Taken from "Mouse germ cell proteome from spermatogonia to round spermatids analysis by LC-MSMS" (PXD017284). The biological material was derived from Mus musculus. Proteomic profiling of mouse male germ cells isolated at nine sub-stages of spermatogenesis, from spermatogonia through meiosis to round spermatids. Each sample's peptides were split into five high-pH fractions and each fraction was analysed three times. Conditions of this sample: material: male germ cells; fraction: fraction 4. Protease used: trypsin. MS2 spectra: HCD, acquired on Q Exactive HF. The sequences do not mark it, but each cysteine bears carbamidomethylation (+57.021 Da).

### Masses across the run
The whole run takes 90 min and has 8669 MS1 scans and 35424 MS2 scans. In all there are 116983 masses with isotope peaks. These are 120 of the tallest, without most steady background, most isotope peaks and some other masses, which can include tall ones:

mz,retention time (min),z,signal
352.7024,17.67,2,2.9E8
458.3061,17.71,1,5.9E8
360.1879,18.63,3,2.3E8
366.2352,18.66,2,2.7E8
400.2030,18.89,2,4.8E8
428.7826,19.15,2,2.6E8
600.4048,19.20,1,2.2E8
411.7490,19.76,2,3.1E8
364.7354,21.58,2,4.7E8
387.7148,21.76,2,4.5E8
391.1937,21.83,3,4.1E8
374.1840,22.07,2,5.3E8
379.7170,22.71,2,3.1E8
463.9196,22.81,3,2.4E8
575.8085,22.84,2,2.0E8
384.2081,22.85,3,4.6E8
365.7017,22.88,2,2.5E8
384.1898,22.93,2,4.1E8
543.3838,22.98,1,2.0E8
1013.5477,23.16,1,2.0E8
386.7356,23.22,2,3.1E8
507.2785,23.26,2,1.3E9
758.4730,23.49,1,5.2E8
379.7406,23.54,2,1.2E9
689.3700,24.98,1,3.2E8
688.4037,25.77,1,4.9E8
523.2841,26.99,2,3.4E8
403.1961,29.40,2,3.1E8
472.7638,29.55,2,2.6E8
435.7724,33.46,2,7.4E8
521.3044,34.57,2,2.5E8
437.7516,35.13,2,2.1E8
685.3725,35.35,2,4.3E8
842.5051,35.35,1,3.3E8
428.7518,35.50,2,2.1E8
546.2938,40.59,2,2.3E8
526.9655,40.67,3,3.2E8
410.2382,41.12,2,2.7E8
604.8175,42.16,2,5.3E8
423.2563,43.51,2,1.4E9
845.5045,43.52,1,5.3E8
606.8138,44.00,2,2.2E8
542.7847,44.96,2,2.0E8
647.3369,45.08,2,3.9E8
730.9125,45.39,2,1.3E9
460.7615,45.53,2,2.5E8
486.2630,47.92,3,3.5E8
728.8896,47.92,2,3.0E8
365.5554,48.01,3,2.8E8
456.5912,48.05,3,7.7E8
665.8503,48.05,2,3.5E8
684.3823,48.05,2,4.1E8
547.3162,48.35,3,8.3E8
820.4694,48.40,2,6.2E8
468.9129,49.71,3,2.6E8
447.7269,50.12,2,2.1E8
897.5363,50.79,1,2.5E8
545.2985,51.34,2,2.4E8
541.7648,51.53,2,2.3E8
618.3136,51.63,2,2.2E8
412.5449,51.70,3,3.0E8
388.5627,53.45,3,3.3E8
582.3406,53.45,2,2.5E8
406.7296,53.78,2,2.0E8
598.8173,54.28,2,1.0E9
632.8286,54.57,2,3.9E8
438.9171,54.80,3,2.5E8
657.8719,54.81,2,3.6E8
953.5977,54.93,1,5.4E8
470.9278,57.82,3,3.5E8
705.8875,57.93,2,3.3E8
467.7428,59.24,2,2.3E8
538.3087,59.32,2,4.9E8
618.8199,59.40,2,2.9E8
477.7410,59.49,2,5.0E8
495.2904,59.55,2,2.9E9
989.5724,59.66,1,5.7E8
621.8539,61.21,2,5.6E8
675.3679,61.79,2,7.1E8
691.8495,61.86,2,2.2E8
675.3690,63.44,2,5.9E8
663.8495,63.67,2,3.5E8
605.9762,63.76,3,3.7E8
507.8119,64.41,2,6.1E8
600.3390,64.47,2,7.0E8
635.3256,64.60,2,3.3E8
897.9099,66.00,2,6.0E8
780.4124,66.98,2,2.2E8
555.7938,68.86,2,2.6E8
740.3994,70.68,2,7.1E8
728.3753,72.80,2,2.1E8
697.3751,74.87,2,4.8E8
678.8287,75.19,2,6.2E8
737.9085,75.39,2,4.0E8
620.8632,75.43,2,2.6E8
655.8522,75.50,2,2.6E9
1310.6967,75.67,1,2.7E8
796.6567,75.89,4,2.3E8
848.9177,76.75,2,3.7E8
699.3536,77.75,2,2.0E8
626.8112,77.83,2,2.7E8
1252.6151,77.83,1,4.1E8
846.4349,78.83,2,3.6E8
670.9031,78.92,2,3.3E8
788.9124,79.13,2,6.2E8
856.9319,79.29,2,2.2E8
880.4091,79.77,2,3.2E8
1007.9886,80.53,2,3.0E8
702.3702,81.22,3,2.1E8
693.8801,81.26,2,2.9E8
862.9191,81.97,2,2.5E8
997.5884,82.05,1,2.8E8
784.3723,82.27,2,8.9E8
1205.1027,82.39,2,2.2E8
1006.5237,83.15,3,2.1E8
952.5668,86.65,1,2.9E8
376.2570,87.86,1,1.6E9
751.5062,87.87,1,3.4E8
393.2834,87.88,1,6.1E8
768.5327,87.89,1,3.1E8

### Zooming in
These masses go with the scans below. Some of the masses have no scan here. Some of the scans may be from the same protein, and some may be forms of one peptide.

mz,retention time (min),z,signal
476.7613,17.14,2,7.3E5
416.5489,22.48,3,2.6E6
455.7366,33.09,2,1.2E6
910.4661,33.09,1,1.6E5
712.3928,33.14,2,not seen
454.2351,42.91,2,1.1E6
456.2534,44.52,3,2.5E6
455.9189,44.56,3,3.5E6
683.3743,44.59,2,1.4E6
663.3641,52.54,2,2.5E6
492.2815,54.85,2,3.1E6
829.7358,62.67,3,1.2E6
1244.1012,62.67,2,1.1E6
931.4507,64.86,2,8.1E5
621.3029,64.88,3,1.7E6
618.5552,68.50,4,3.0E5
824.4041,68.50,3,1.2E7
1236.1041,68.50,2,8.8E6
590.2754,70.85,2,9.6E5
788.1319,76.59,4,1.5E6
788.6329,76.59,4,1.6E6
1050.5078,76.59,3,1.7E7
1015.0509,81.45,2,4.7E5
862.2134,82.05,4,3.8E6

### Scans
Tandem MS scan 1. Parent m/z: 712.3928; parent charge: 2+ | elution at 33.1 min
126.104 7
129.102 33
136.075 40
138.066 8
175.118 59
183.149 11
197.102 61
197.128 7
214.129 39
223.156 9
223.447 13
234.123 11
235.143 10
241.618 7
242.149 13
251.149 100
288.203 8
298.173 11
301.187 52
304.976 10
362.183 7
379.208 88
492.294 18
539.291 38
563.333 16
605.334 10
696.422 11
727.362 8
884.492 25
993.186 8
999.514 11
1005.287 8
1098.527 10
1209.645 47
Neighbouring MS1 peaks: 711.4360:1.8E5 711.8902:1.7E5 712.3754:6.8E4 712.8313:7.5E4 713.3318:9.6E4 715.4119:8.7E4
Putative IDs:
#1 GRPLDTSHIASIR picked at isotope +1 | very strong
Protein: 5-oxoprolinase (Oplah, Q8K010)
Matched peaks:
m/z 175.118: y(1)
m/z 197.102: b(2)-NH3
m/z 214.129: b(2)
m/z 288.203: y(2)
m/z 539.291: b(5)
m/z 605.334: y(11)^2+
m/z 696.422: y(6)
m/z 727.362: b(7)
m/z 884.492: y(8)
m/z 999.514: y(9)
m/z 1209.645: y(11)

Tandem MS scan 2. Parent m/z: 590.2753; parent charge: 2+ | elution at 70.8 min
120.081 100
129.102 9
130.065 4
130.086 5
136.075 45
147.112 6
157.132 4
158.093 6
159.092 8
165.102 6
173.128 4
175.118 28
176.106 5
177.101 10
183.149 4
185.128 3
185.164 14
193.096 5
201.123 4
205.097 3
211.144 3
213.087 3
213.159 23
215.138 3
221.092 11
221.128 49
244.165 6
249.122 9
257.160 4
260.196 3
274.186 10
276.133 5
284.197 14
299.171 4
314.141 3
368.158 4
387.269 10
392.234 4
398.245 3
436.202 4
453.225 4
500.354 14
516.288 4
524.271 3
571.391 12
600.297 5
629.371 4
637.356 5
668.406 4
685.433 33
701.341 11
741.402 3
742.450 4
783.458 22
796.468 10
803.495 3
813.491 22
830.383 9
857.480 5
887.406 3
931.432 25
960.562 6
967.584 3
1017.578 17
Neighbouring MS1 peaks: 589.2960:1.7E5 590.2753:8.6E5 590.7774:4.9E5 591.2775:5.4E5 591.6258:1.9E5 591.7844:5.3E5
Putative IDs:
#1 TFTETFFMR | very strong
Protein: Rab GTPase-activating protein 1-like (Rabgap1l, A6H6A9)
Matched peaks:
m/z 120.081: F immonium
m/z 158.093: y(1)-NH3
m/z 175.118: y(1)
m/z 221.128: a(2)
m/z 249.122: b(2)
m/z 436.202: y(3)-NH3
m/z 453.225: y(3)
m/z 600.297: y(4)
m/z 701.341: y(5)
m/z 830.383: y(6)
m/z 931.432: y(7)

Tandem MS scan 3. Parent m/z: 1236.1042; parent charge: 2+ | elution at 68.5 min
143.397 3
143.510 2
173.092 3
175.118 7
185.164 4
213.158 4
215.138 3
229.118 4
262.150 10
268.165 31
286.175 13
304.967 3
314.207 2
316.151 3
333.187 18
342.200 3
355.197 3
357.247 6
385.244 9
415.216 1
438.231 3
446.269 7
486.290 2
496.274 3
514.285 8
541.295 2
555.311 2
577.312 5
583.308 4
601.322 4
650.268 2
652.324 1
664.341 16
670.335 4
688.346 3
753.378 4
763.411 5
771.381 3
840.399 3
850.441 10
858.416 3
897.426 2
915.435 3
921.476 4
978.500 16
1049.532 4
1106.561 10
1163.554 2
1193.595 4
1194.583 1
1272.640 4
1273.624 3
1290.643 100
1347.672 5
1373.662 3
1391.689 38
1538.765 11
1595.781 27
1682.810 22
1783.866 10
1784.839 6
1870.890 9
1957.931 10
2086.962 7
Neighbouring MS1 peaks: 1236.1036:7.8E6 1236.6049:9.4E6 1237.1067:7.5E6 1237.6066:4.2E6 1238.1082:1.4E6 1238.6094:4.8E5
Putative IDs:
#1 ATLVESSTSGFTPSGAGASVSMIASR | very strong
Protein: Nuclear autoantigenic sperm protein (Nasp, Q99MD9)
Matched peaks:
m/z 173.092: b(2)
m/z 175.118: y(1)
m/z 185.164: internal LV-CO
m/z 213.158: internal LV
m/z 215.138: internal TL
m/z 229.118: internal VE
m/z 262.150: y(2)
m/z 268.165: b(3)-H2O
m/z 286.175: b(3)
m/z 314.207: internal TLV
m/z 316.151: internal VES
m/z 333.187: y(3)
m/z 342.200: internal LVE
m/z 357.247: a(4)
m/z 385.244: b(4)
m/z 446.269: y(4)
m/z 486.290: a(5)
m/z 496.274: b(5)-H2O
m/z 514.285: b(5)
m/z 577.312: y(5)
m/z 583.308: b(6)-H2O
m/z 601.322: b(6)
m/z 664.341: y(6)
m/z 670.335: b(7)-H2O
m/z 688.346: b(7)
m/z 763.411: y(7)
m/z 771.381: b(8)-H2O
m/z 850.441: y(8)
m/z 858.416: b(9)-H2O
m/z 915.435: b(10)-H2O
m/z 921.476: y(9)
m/z 978.500: y(10)
m/z 1049.532: y(11)
m/z 1106.561: y(12)
m/z 1163.554: b(12)-H2O
m/z 1193.595: y(13)
m/z 1272.640: y(14)-H2O
m/z 1273.624: y(14)-NH3
m/z 1290.643: y(14)
m/z 1391.689: y(15)
m/z 1538.765: y(16)
m/z 1595.781: y(17)
m/z 1682.810: y(18)
m/z 1783.866: y(19)
m/z 1870.890: y(20)
m/z 1957.931: y(21)
m/z 2086.962: y(22)

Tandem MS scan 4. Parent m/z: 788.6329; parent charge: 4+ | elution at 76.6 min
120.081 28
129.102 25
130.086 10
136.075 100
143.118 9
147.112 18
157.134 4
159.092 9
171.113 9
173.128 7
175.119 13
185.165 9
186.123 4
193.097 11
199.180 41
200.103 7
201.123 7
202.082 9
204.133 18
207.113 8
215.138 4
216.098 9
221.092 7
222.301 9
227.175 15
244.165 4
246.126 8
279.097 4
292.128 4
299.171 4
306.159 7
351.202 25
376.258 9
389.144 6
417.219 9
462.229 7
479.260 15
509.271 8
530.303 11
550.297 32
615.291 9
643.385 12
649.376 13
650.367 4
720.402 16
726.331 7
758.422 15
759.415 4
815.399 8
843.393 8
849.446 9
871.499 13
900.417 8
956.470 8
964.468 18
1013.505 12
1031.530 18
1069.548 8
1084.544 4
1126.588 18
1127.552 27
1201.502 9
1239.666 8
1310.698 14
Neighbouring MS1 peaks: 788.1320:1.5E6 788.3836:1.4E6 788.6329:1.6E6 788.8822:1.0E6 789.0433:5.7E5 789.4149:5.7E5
Putative IDs:
#1 LLAETHYQLGLAYGYNSQYDEAVAQFGK picked at isotope +2 | strong
Protein: Nuclear autoantigenic sperm protein (Nasp, Q99MD9)
Matched peaks:
m/z 120.081: F immonium
m/z 129.102: y(1)-H2O
m/z 130.086: y(1)-NH3
m/z 136.075: Y immonium
m/z 143.118: internal LG-CO
m/z 147.112: y(1)
m/z 171.113: internal LG
m/z 186.123: y(2)-H2O
m/z 193.097: internal YG-CO
m/z 199.180: a(2)
m/z 200.103: internal AQ
m/z 202.082: internal NS
m/z 204.133: y(2)
m/z 216.098: internal SQ
m/z 221.092: internal YG
m/z 227.175: b(2)
m/z 279.097: internal YD
m/z 292.128: internal YQ
m/z 299.171: internal QLG
m/z 351.202: y(3)
m/z 462.229: y(4)-NH3
m/z 479.260: y(4)
m/z 550.297: y(5)
m/z 720.402: y(7)
m/z 849.446: y(8)
m/z 956.470: b(8)
m/z 964.468: y(9)
m/z 1126.588: b(10)
m/z 1239.666: b(11)
m/z 1310.698: b(12)

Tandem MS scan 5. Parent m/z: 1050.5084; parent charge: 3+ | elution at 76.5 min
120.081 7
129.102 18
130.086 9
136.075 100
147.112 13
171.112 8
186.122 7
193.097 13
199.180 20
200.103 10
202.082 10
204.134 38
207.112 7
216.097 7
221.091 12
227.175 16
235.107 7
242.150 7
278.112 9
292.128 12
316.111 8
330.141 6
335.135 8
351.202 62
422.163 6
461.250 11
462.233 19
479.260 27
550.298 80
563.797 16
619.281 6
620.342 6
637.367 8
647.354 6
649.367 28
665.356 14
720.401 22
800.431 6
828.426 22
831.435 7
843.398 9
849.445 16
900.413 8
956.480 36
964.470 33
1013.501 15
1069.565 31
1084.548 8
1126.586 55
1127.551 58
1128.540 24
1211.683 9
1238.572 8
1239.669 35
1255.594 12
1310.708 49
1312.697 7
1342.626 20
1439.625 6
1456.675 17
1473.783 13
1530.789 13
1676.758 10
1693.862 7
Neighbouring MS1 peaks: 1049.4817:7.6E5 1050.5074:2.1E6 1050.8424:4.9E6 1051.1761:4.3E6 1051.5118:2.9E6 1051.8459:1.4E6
Putative IDs:
#1 LLAETHYQLGLAYGYNSQYDEAVAQFGK | very strong
Protein: Nuclear autoantigenic sperm protein (Nasp, Q99MD9)
Matched peaks:
m/z 120.081: F immonium
m/z 129.102: y(1)-H2O
m/z 130.086: y(1)-NH3
m/z 136.075: Y immonium
m/z 147.112: y(1)
m/z 171.112: internal LG
m/z 186.122: y(2)-H2O
m/z 193.097: internal YG-CO
m/z 199.180: a(2)
m/z 200.103: internal AQ
m/z 202.082: internal NS
m/z 204.134: y(2)
m/z 207.112: internal AY-CO
m/z 216.097: internal SQ
m/z 221.091: internal YG
m/z 227.175: b(2)
m/z 235.107: internal AY
m/z 242.150: internal QL
m/z 278.112: internal YN
m/z 292.128: internal YQ
m/z 316.111: internal DEA
m/z 330.141: internal NSQ
m/z 335.135: internal GYN
m/z 351.202: y(3)
m/z 422.163: internal GYNS
m/z 461.250: y(4)-H2O
m/z 462.233: y(4)-NH3
m/z 479.260: y(4)
m/z 550.298: y(5)
m/z 563.797: b(10)^2+
m/z 620.342: b(11)^2+
m/z 637.367: a(6)
m/z 647.354: b(6)-H2O
m/z 649.367: y(6)
m/z 665.356: b(6)
m/z 720.401: y(7)
m/z 800.431: a(7)
m/z 828.426: b(7)
m/z 831.435: y(8)-H2O
m/z 849.445: y(8)
m/z 956.480: b(8)
m/z 964.470: y(9)
m/z 1069.565: b(9)
m/z 1126.586: b(10)
m/z 1211.683: a(11)
m/z 1238.572: y(11)-NH3
m/z 1239.669: b(11)
m/z 1255.594: y(11)
m/z 1310.708: b(12)
m/z 1342.626: y(12)
m/z 1456.675: y(13)
m/z 1473.783: b(13)
m/z 1530.789: b(14)
m/z 1676.758: y(15)
m/z 1693.862: b(15)

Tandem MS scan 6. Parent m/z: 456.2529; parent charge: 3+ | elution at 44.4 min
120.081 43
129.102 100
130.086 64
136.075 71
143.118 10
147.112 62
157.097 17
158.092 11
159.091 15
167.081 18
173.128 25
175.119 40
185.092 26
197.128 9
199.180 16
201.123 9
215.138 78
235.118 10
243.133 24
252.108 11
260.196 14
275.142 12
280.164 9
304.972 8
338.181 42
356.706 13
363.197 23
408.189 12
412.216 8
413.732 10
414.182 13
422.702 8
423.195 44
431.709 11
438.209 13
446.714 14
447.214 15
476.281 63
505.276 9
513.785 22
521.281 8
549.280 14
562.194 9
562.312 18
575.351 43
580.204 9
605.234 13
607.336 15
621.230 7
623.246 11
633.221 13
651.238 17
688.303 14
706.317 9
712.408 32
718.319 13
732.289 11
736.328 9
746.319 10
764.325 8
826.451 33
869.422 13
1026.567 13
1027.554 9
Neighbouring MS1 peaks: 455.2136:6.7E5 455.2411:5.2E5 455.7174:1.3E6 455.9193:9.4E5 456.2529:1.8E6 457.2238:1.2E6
Putative IDs:
#1 IEPSINHVLSTR picked at isotope +1 | very strong
Protein: Mitotic checkpoint serine/threonine-protein kinase BUB1 beta (Bub1b, Q9Z1S0)
Matched peaks:
m/z 158.092: y(1)-NH3
m/z 175.119: y(1)
m/z 215.138: a(2)
m/z 243.133: b(2)
m/z 356.706: y(6)^2+
m/z 363.197: y(3)
m/z 412.216: internal PSIN
m/z 413.732: y(7)^2+
m/z 476.281: y(4)
m/z 505.276: y(9)-NH3^2+
m/z 513.785: y(9)^2+
m/z 549.280: internal PSINH
m/z 562.312: y(10)^2+
m/z 575.351: y(5)
m/z 712.408: y(6)
m/z 826.451: y(7)
m/z 1026.567: y(9)

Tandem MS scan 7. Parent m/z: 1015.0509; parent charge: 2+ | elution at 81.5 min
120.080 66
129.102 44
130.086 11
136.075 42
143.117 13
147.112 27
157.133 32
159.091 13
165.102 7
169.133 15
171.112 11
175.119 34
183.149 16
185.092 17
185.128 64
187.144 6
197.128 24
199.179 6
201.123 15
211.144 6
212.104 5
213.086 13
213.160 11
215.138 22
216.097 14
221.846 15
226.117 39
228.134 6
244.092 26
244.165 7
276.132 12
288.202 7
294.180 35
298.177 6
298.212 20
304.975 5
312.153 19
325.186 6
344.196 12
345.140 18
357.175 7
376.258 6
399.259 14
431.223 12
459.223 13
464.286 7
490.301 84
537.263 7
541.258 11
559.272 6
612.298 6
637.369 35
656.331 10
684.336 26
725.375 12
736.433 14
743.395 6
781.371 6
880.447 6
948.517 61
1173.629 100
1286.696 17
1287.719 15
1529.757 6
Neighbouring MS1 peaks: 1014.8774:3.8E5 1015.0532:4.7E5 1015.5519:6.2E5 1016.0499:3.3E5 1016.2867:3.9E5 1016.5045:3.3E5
Putative IDs:
#1 ALLTTN[Deamidated]QLPQPDVFPVFK | strong
#2 ALLTTNQ[Deamidated]LPQPDVFPVFK | very weak
The doubt is over which residue is modified.
Protein: Protein AATF (Aatf, Q9JKX4)
Matched peaks for the first candidate:
m/z 120.080: F immonium
m/z 129.102: y(1)-H2O
m/z 130.086: y(1)-NH3
m/z 147.112: y(1)
m/z 157.133: a(2)
m/z 169.133: internal PV-CO
m/z 183.149: internal LP-CO
m/z 185.092: internal PD-CO
m/z 185.128: b(2)
m/z 187.144: internal LT-CO
m/z 197.128: internal PV
m/z 211.144: internal LP
m/z 213.086: internal PD
m/z 215.138: internal LT
m/z 216.097: internal N[Deamidated]Q-CO
m/z 226.117: internal PQ
m/z 244.092: internal N[Deamidated]Q
m/z 294.180: y(2)
m/z 298.212: b(3)
m/z 312.153: internal PDV
m/z 344.196: internal VFP
m/z 345.140: internal TN[Deamidated]Q
m/z 357.175: internal N[Deamidated]QL
m/z 399.259: b(4)
m/z 459.223: internal PDVF
m/z 490.301: y(4)
m/z 537.263: internal PQPDV
m/z 637.369: y(5)
m/z 684.336: internal PQPDVF
m/z 725.375: b(7)-H2O
m/z 736.433: y(6)
m/z 743.395: b(7)
m/z 948.517: y(8)
m/z 1173.629: y(10)

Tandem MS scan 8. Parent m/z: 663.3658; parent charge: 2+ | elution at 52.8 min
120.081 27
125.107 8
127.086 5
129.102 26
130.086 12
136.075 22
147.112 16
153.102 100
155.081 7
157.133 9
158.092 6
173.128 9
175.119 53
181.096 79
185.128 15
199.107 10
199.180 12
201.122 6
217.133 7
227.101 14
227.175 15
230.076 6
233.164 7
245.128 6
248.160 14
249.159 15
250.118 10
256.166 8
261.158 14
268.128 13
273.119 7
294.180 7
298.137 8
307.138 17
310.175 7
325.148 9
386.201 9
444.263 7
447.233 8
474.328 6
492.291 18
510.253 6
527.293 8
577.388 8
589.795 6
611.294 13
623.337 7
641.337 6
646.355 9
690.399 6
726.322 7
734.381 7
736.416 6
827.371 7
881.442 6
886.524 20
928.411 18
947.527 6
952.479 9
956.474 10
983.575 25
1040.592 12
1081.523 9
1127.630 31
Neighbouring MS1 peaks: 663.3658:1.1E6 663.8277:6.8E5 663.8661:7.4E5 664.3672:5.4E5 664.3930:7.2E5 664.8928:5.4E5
Putative IDs:
#1 LAALSDLNPSAPR picked at isotope +1 | moderate
Protein: Claspin (Clspn, Q80YR7), if the peptide is right
Matched peaks:
m/z 157.133: a(2)
m/z 158.092: y(1)-NH3
m/z 175.119: y(1)
m/z 185.128: b(2)
m/z 256.166: b(3)
m/z 527.293: y(5)
m/z 641.337: y(6)
m/z 736.416: y(7)-H2O
m/z 956.474: y(9)

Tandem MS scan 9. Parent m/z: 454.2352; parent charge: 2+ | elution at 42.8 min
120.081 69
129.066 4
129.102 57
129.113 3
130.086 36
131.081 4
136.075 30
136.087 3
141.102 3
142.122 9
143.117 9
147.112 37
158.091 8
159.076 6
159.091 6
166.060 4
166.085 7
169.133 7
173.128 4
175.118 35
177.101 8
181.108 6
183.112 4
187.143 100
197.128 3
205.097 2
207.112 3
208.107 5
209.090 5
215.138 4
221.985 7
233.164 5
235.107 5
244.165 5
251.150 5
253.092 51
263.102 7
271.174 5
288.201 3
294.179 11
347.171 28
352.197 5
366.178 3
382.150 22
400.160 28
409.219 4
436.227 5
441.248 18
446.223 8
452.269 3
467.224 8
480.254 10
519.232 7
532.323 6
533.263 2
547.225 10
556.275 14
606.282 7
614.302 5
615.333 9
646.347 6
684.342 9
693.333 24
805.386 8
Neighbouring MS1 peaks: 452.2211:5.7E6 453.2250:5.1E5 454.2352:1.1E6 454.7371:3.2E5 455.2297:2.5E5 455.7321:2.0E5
Putative IDs:
#1 TIHDFFK | very strong
Protein: Claspin (Clspn, Q80YR7)
Matched peaks:
m/z 120.081: F immonium
m/z 129.102: y(1)-H2O
m/z 130.086: y(1)-NH3
m/z 147.112: y(1)
m/z 187.143: a(2)
m/z 197.128: b(2)-H2O
m/z 215.138: b(2)
m/z 235.107: internal DF-CO
m/z 251.150: internal IH
m/z 253.092: internal HD
m/z 263.102: internal DF
m/z 294.179: y(2)
m/z 347.171: y(5)^2+
m/z 352.197: b(3)
m/z 366.178: internal IHD
m/z 400.160: internal HDF
m/z 441.248: y(3)
m/z 467.224: b(4)
m/z 547.225: internal HDFF
m/z 556.275: y(4)
m/z 693.333: y(5)

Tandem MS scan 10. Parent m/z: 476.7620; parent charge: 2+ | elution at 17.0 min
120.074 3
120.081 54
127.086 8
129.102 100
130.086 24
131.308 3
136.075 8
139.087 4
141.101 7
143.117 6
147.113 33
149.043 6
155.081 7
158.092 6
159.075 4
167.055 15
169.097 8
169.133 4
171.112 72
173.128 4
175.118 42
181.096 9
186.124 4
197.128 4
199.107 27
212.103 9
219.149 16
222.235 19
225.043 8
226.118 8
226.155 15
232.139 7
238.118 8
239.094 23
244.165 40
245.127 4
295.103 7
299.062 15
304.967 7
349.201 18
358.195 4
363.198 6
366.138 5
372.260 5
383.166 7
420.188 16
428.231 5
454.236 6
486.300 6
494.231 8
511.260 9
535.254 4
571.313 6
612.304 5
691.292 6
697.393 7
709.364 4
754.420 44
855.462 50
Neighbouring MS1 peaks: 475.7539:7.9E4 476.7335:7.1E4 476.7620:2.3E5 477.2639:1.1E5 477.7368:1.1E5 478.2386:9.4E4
Putative IDs:
#1 PTGPNNKPK | very strong
Protein: Peptidyl-prolyl cis-trans isomerase (Q3UWH9)
Matched peaks:
m/z 127.086: internal GP-CO
m/z 129.102: y(1)-H2O
m/z 130.086: y(1)-NH3
m/z 147.113: y(1)
m/z 155.081: internal GP
m/z 159.075: internal TG
m/z 171.112: a(2)
m/z 181.096: b(2)-H2O
m/z 199.107: b(2)
m/z 212.103: internal PN
m/z 226.155: y(2)-H2O
m/z 238.118: b(3)-H2O
m/z 244.165: y(2)
m/z 349.201: y(6)^2+
m/z 372.260: y(3)
m/z 383.166: internal GPNN
m/z 428.231: y(8)^2+
m/z 454.236: internal PNNK
m/z 486.300: y(4)
m/z 697.393: y(6)
m/z 709.364: b(7)
m/z 754.420: y(7)
m/z 855.462: y(8)

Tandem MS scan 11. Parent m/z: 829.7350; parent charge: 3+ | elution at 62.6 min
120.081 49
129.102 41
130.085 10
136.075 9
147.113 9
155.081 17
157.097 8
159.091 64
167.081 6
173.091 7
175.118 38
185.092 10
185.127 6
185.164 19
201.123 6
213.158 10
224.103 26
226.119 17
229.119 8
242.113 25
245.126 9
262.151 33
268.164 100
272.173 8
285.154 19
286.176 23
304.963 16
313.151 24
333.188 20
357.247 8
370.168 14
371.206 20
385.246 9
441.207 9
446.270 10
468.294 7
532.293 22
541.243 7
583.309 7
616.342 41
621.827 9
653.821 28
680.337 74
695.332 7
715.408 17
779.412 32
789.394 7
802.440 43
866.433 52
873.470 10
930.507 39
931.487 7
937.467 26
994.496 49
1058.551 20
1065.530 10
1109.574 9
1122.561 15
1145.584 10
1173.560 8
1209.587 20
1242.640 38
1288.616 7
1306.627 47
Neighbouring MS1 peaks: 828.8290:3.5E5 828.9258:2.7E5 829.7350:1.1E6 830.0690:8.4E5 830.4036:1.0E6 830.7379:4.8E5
Against scan 3, the neutral mass is about 15.99 Da heavier. Shared peaks include that scan's b(2), b(3), b(4), y(1), y(2), y(3) and y(4). Shifted by that mass: that scan's y(6) to 680.337, y(7) to 779.412, y(8) to 866.433, y(9) to 937.467, y(10) to 994.496.
Putative IDs:
#1 ATLVESSTSGFTPSGAGASVSM[Oxidation]IASR | very strong
Protein: Nuclear autoantigenic sperm protein (Nasp, Q99MD9)
Matched peaks:
m/z 120.081: F immonium
m/z 155.081: b(2)-H2O
m/z 157.097: internal PS-CO
m/z 167.081: internal PS-H2O
m/z 173.091: b(2)
m/z 175.118: y(1)
m/z 185.092: internal PS
m/z 185.127: internal IA
m/z 185.164: internal LV-CO
m/z 201.123: internal VE-CO
m/z 213.158: internal LV
m/z 224.103: internal PSG-H2O
m/z 229.119: internal VE
m/z 242.113: internal PSG
m/z 245.126: y(2)-NH3
m/z 262.151: y(2)
m/z 268.164: b(3)-H2O
m/z 286.176: b(3)
m/z 313.151: internal PSGA
m/z 333.188: y(3)
m/z 357.247: a(4)
m/z 370.168: internal PSGAG
m/z 385.246: b(4)
m/z 441.207: internal PSGAGA
m/z 446.270: y(4)
m/z 583.309: b(6)-H2O
m/z 616.342: y(6)-CH4SO
m/z 621.827: y(14)-CH4SO^2+
m/z 653.821: y(14)^2+
m/z 680.337: y(6)
m/z 695.332: y(15)-H2O^2+
m/z 715.408: y(7)-CH4SO
m/z 779.412: y(7)
m/z 789.394: b(8)
m/z 802.440: y(8)-CH4SO
m/z 866.433: y(8)
m/z 873.470: y(9)-CH4SO
m/z 937.467: y(9)
m/z 994.496: y(10)
m/z 1058.551: y(12)-CH4SO
m/z 1065.530: y(11)
m/z 1122.561: y(12)
m/z 1145.584: y(13)-CH4SO
m/z 1209.587: y(13)
m/z 1242.640: y(14)-CH4SO
m/z 1288.616: y(14)-H2O
m/z 1306.627: y(14)

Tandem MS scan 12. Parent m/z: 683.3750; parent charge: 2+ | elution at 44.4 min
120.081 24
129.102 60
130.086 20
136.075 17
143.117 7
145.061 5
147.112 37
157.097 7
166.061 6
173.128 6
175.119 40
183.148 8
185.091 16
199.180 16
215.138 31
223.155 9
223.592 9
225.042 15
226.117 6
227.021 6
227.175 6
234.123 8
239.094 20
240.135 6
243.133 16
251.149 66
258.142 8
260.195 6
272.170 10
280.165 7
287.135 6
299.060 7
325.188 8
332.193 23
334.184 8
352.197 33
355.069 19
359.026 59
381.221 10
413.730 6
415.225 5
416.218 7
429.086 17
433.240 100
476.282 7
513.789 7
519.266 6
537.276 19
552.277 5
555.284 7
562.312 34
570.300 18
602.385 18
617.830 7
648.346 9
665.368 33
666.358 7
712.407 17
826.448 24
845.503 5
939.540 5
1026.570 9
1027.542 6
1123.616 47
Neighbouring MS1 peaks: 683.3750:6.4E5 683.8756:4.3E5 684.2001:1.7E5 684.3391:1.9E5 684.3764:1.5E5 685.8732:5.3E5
Putative IDs:
#1 IEPSINHVLSTR | very strong
Protein: Mitotic checkpoint serine/threonine-protein kinase BUB1 beta (Bub1b, Q9Z1S0)
Matched peaks:
m/z 175.119: y(1)
m/z 215.138: a(2)
m/z 243.133: b(2)
m/z 413.730: y(7)^2+
m/z 476.282: y(4)
m/z 513.789: y(9)^2+
m/z 537.276: b(10)-NH3^2+
m/z 562.312: y(10)^2+
m/z 617.830: y(11)-H2O^2+
m/z 648.346: internal PSINHV
m/z 712.407: y(6)
m/z 826.448: y(7)
m/z 939.540: y(8)
m/z 1026.570: y(9)
m/z 1123.616: y(10)

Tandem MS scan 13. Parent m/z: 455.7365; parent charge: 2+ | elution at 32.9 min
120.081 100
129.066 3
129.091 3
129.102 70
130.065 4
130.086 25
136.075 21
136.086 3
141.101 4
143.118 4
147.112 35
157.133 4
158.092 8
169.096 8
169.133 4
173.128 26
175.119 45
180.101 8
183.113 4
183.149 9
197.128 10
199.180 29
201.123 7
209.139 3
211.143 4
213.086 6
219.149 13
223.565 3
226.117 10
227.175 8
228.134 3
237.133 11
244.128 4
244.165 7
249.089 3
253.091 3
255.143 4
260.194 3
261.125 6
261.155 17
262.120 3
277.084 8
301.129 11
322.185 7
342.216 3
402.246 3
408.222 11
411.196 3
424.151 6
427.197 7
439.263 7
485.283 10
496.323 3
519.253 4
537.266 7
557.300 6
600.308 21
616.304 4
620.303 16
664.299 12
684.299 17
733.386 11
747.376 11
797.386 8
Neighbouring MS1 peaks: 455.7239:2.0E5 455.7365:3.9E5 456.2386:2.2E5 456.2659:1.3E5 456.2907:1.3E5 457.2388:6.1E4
Putative IDs:
#1 ILM[Oxidation]EFNK | very strong
Protein: Structural maintenance of chromosomes protein 3 (Smc3, Q9CW03)
Matched peaks:
m/z 120.081: F immonium
m/z 129.102: y(1)-H2O
m/z 130.086: y(1)-NH3
m/z 147.112: y(1)
m/z 199.180: a(2)
m/z 227.175: b(2)
m/z 244.128: y(2)-NH3
m/z 261.155: y(2)
m/z 408.222: y(3)
m/z 424.151: internal M[Oxidation]EF
m/z 519.253: y(4)-H2O
m/z 537.266: y(4)
m/z 620.303: y(5)-CH4SO
m/z 684.299: y(5)
m/z 733.386: y(6)-CH4SO
m/z 797.386: y(6)

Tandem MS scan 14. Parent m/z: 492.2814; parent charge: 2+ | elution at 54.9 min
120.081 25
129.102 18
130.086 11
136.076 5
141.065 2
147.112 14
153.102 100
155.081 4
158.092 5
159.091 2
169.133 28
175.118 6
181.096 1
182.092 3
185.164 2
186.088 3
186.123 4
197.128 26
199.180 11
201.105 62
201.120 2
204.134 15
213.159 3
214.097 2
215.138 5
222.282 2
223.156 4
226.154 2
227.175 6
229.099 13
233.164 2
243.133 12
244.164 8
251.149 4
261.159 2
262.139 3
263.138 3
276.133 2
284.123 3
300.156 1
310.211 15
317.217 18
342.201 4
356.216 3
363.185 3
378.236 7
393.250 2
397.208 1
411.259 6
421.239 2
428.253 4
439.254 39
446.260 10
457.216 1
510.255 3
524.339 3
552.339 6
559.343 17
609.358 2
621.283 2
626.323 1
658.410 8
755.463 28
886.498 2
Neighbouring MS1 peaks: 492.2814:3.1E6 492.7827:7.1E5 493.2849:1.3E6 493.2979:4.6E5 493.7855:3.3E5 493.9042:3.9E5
Putative IDs:
#1 PMPVLEIGK | very strong
Protein: Mitotic checkpoint serine/threonine-protein kinase BUB1 beta (Bub1b, Q9Z1S0)
Matched peaks:
m/z 129.102: y(1)-H2O
m/z 130.086: y(1)-NH3
m/z 147.112: y(1)
m/z 186.123: y(2)-H2O
m/z 201.105: a(2)
m/z 204.134: y(2)
m/z 229.099: b(2)
m/z 300.156: internal EIG
m/z 310.211: internal PVL
m/z 317.217: y(3)
m/z 342.201: internal VLE
m/z 356.216: internal LEI
m/z 378.236: y(7)^2+
m/z 428.253: y(4)-H2O
m/z 439.254: internal PVLE
m/z 446.260: y(4)
m/z 552.339: internal PVLEI
m/z 559.343: y(5)
m/z 609.358: internal PVLEIG
m/z 658.410: y(6)
m/z 755.463: y(7)
m/z 886.498: y(8)

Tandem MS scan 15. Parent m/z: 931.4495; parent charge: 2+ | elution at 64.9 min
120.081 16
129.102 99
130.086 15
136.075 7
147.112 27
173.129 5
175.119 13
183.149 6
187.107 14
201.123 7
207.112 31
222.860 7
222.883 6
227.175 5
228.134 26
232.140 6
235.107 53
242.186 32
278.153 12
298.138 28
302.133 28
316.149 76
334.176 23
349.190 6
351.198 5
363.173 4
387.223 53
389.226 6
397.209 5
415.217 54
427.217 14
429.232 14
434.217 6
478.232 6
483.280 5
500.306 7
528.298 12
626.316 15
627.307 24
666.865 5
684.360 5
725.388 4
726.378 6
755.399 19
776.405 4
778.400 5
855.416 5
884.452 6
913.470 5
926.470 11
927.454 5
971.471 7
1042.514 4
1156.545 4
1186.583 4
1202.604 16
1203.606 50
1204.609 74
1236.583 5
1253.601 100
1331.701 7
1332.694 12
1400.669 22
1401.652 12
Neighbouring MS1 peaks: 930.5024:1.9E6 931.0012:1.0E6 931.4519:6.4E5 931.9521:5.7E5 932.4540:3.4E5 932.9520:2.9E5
Putative IDs:
#1 SFVQFPNASEAHLAMGR | very strong
Protein: Double-stranded RNA-specific editase 1 (Adarb1, Q91ZS8)
Matched peaks:
m/z 120.081: F immonium
m/z 175.119: y(1)
m/z 207.112: a(2)
m/z 232.140: y(2)
m/z 235.107: b(2)
m/z 334.176: b(3)
m/z 434.217: y(4)
m/z 627.307: y(12)^2+
m/z 684.360: y(6)
m/z 755.399: y(7)
m/z 971.471: y(9)
m/z 1042.514: y(10)
m/z 1156.545: y(11)
m/z 1236.583: y(12)-NH3
m/z 1253.601: y(12)
m/z 1400.669: y(13)

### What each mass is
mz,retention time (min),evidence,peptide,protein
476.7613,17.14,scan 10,PTGPNNKPK,Peptidyl-prolyl cis-trans isomerase (Q3UWH9)
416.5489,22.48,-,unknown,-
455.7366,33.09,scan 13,ILM[Oxidation]EFNK,Smc3
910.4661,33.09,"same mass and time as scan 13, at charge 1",ILM[Oxidation]EFNK,Smc3
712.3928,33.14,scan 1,GRPLDTSHIASIR picked at isotope +1,Oplah
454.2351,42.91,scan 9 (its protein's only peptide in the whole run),TIHDFFK,Clspn (rests on one peptide)
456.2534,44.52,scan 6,IEPSINHVLSTR picked at isotope +1,Bub1b
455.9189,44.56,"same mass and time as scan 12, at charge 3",IEPSINHVLSTR,Bub1b
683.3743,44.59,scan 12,IEPSINHVLSTR,Bub1b
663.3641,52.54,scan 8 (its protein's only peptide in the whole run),LAALSDLNPSAPR picked at isotope +1 (uncertain),"Clspn, if the peptide is right (rests on one peptide)"
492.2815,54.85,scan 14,PMPVLEIGK,Bub1b
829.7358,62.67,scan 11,ATLVESSTSGFTPSGAGASVSM[Oxidation]IASR,Nasp
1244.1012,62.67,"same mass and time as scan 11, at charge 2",ATLVESSTSGFTPSGAGASVSM[Oxidation]IASR,Nasp
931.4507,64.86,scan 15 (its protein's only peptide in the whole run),SFVQFPNASEAHLAMGR,Adarb1 (rests on one peptide)
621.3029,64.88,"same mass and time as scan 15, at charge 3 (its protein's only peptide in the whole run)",SFVQFPNASEAHLAMGR,Adarb1 (rests on one peptide)
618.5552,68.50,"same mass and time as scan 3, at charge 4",ATLVESSTSGFTPSGAGASVSMIASR,Nasp
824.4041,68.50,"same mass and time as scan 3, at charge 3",ATLVESSTSGFTPSGAGASVSMIASR,Nasp
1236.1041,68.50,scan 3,ATLVESSTSGFTPSGAGASVSMIASR,Nasp
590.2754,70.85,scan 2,TFTETFFMR,Rabgap1l
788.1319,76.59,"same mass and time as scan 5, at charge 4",LLAETHYQLGLAYGYNSQYDEAVAQFGK,Nasp
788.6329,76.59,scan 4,LLAETHYQLGLAYGYNSQYDEAVAQFGK picked at isotope +2,Nasp
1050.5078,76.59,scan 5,LLAETHYQLGLAYGYNSQYDEAVAQFGK,Nasp
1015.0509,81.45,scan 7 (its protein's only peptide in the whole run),ALLTTN[Deamidated]QLPQPDVFPVFK (site uncertain),Aatf (rests on one peptide)
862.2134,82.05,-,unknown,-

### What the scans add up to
- Scans 3, 4, 5 and 11: 2 peptides of Nuclear autoantigenic sperm protein (Nasp, Q99MD9). These scans cover residues 568-595 and 658-683 of its 773 residues.
- Scans 6, 12 and 14: 2 peptides of Mitotic checkpoint serine/threonine-protein kinase BUB1 beta (Bub1b, Q9Z1S0). These scans cover residues 351-362 and 738-746 of its 1052 residues.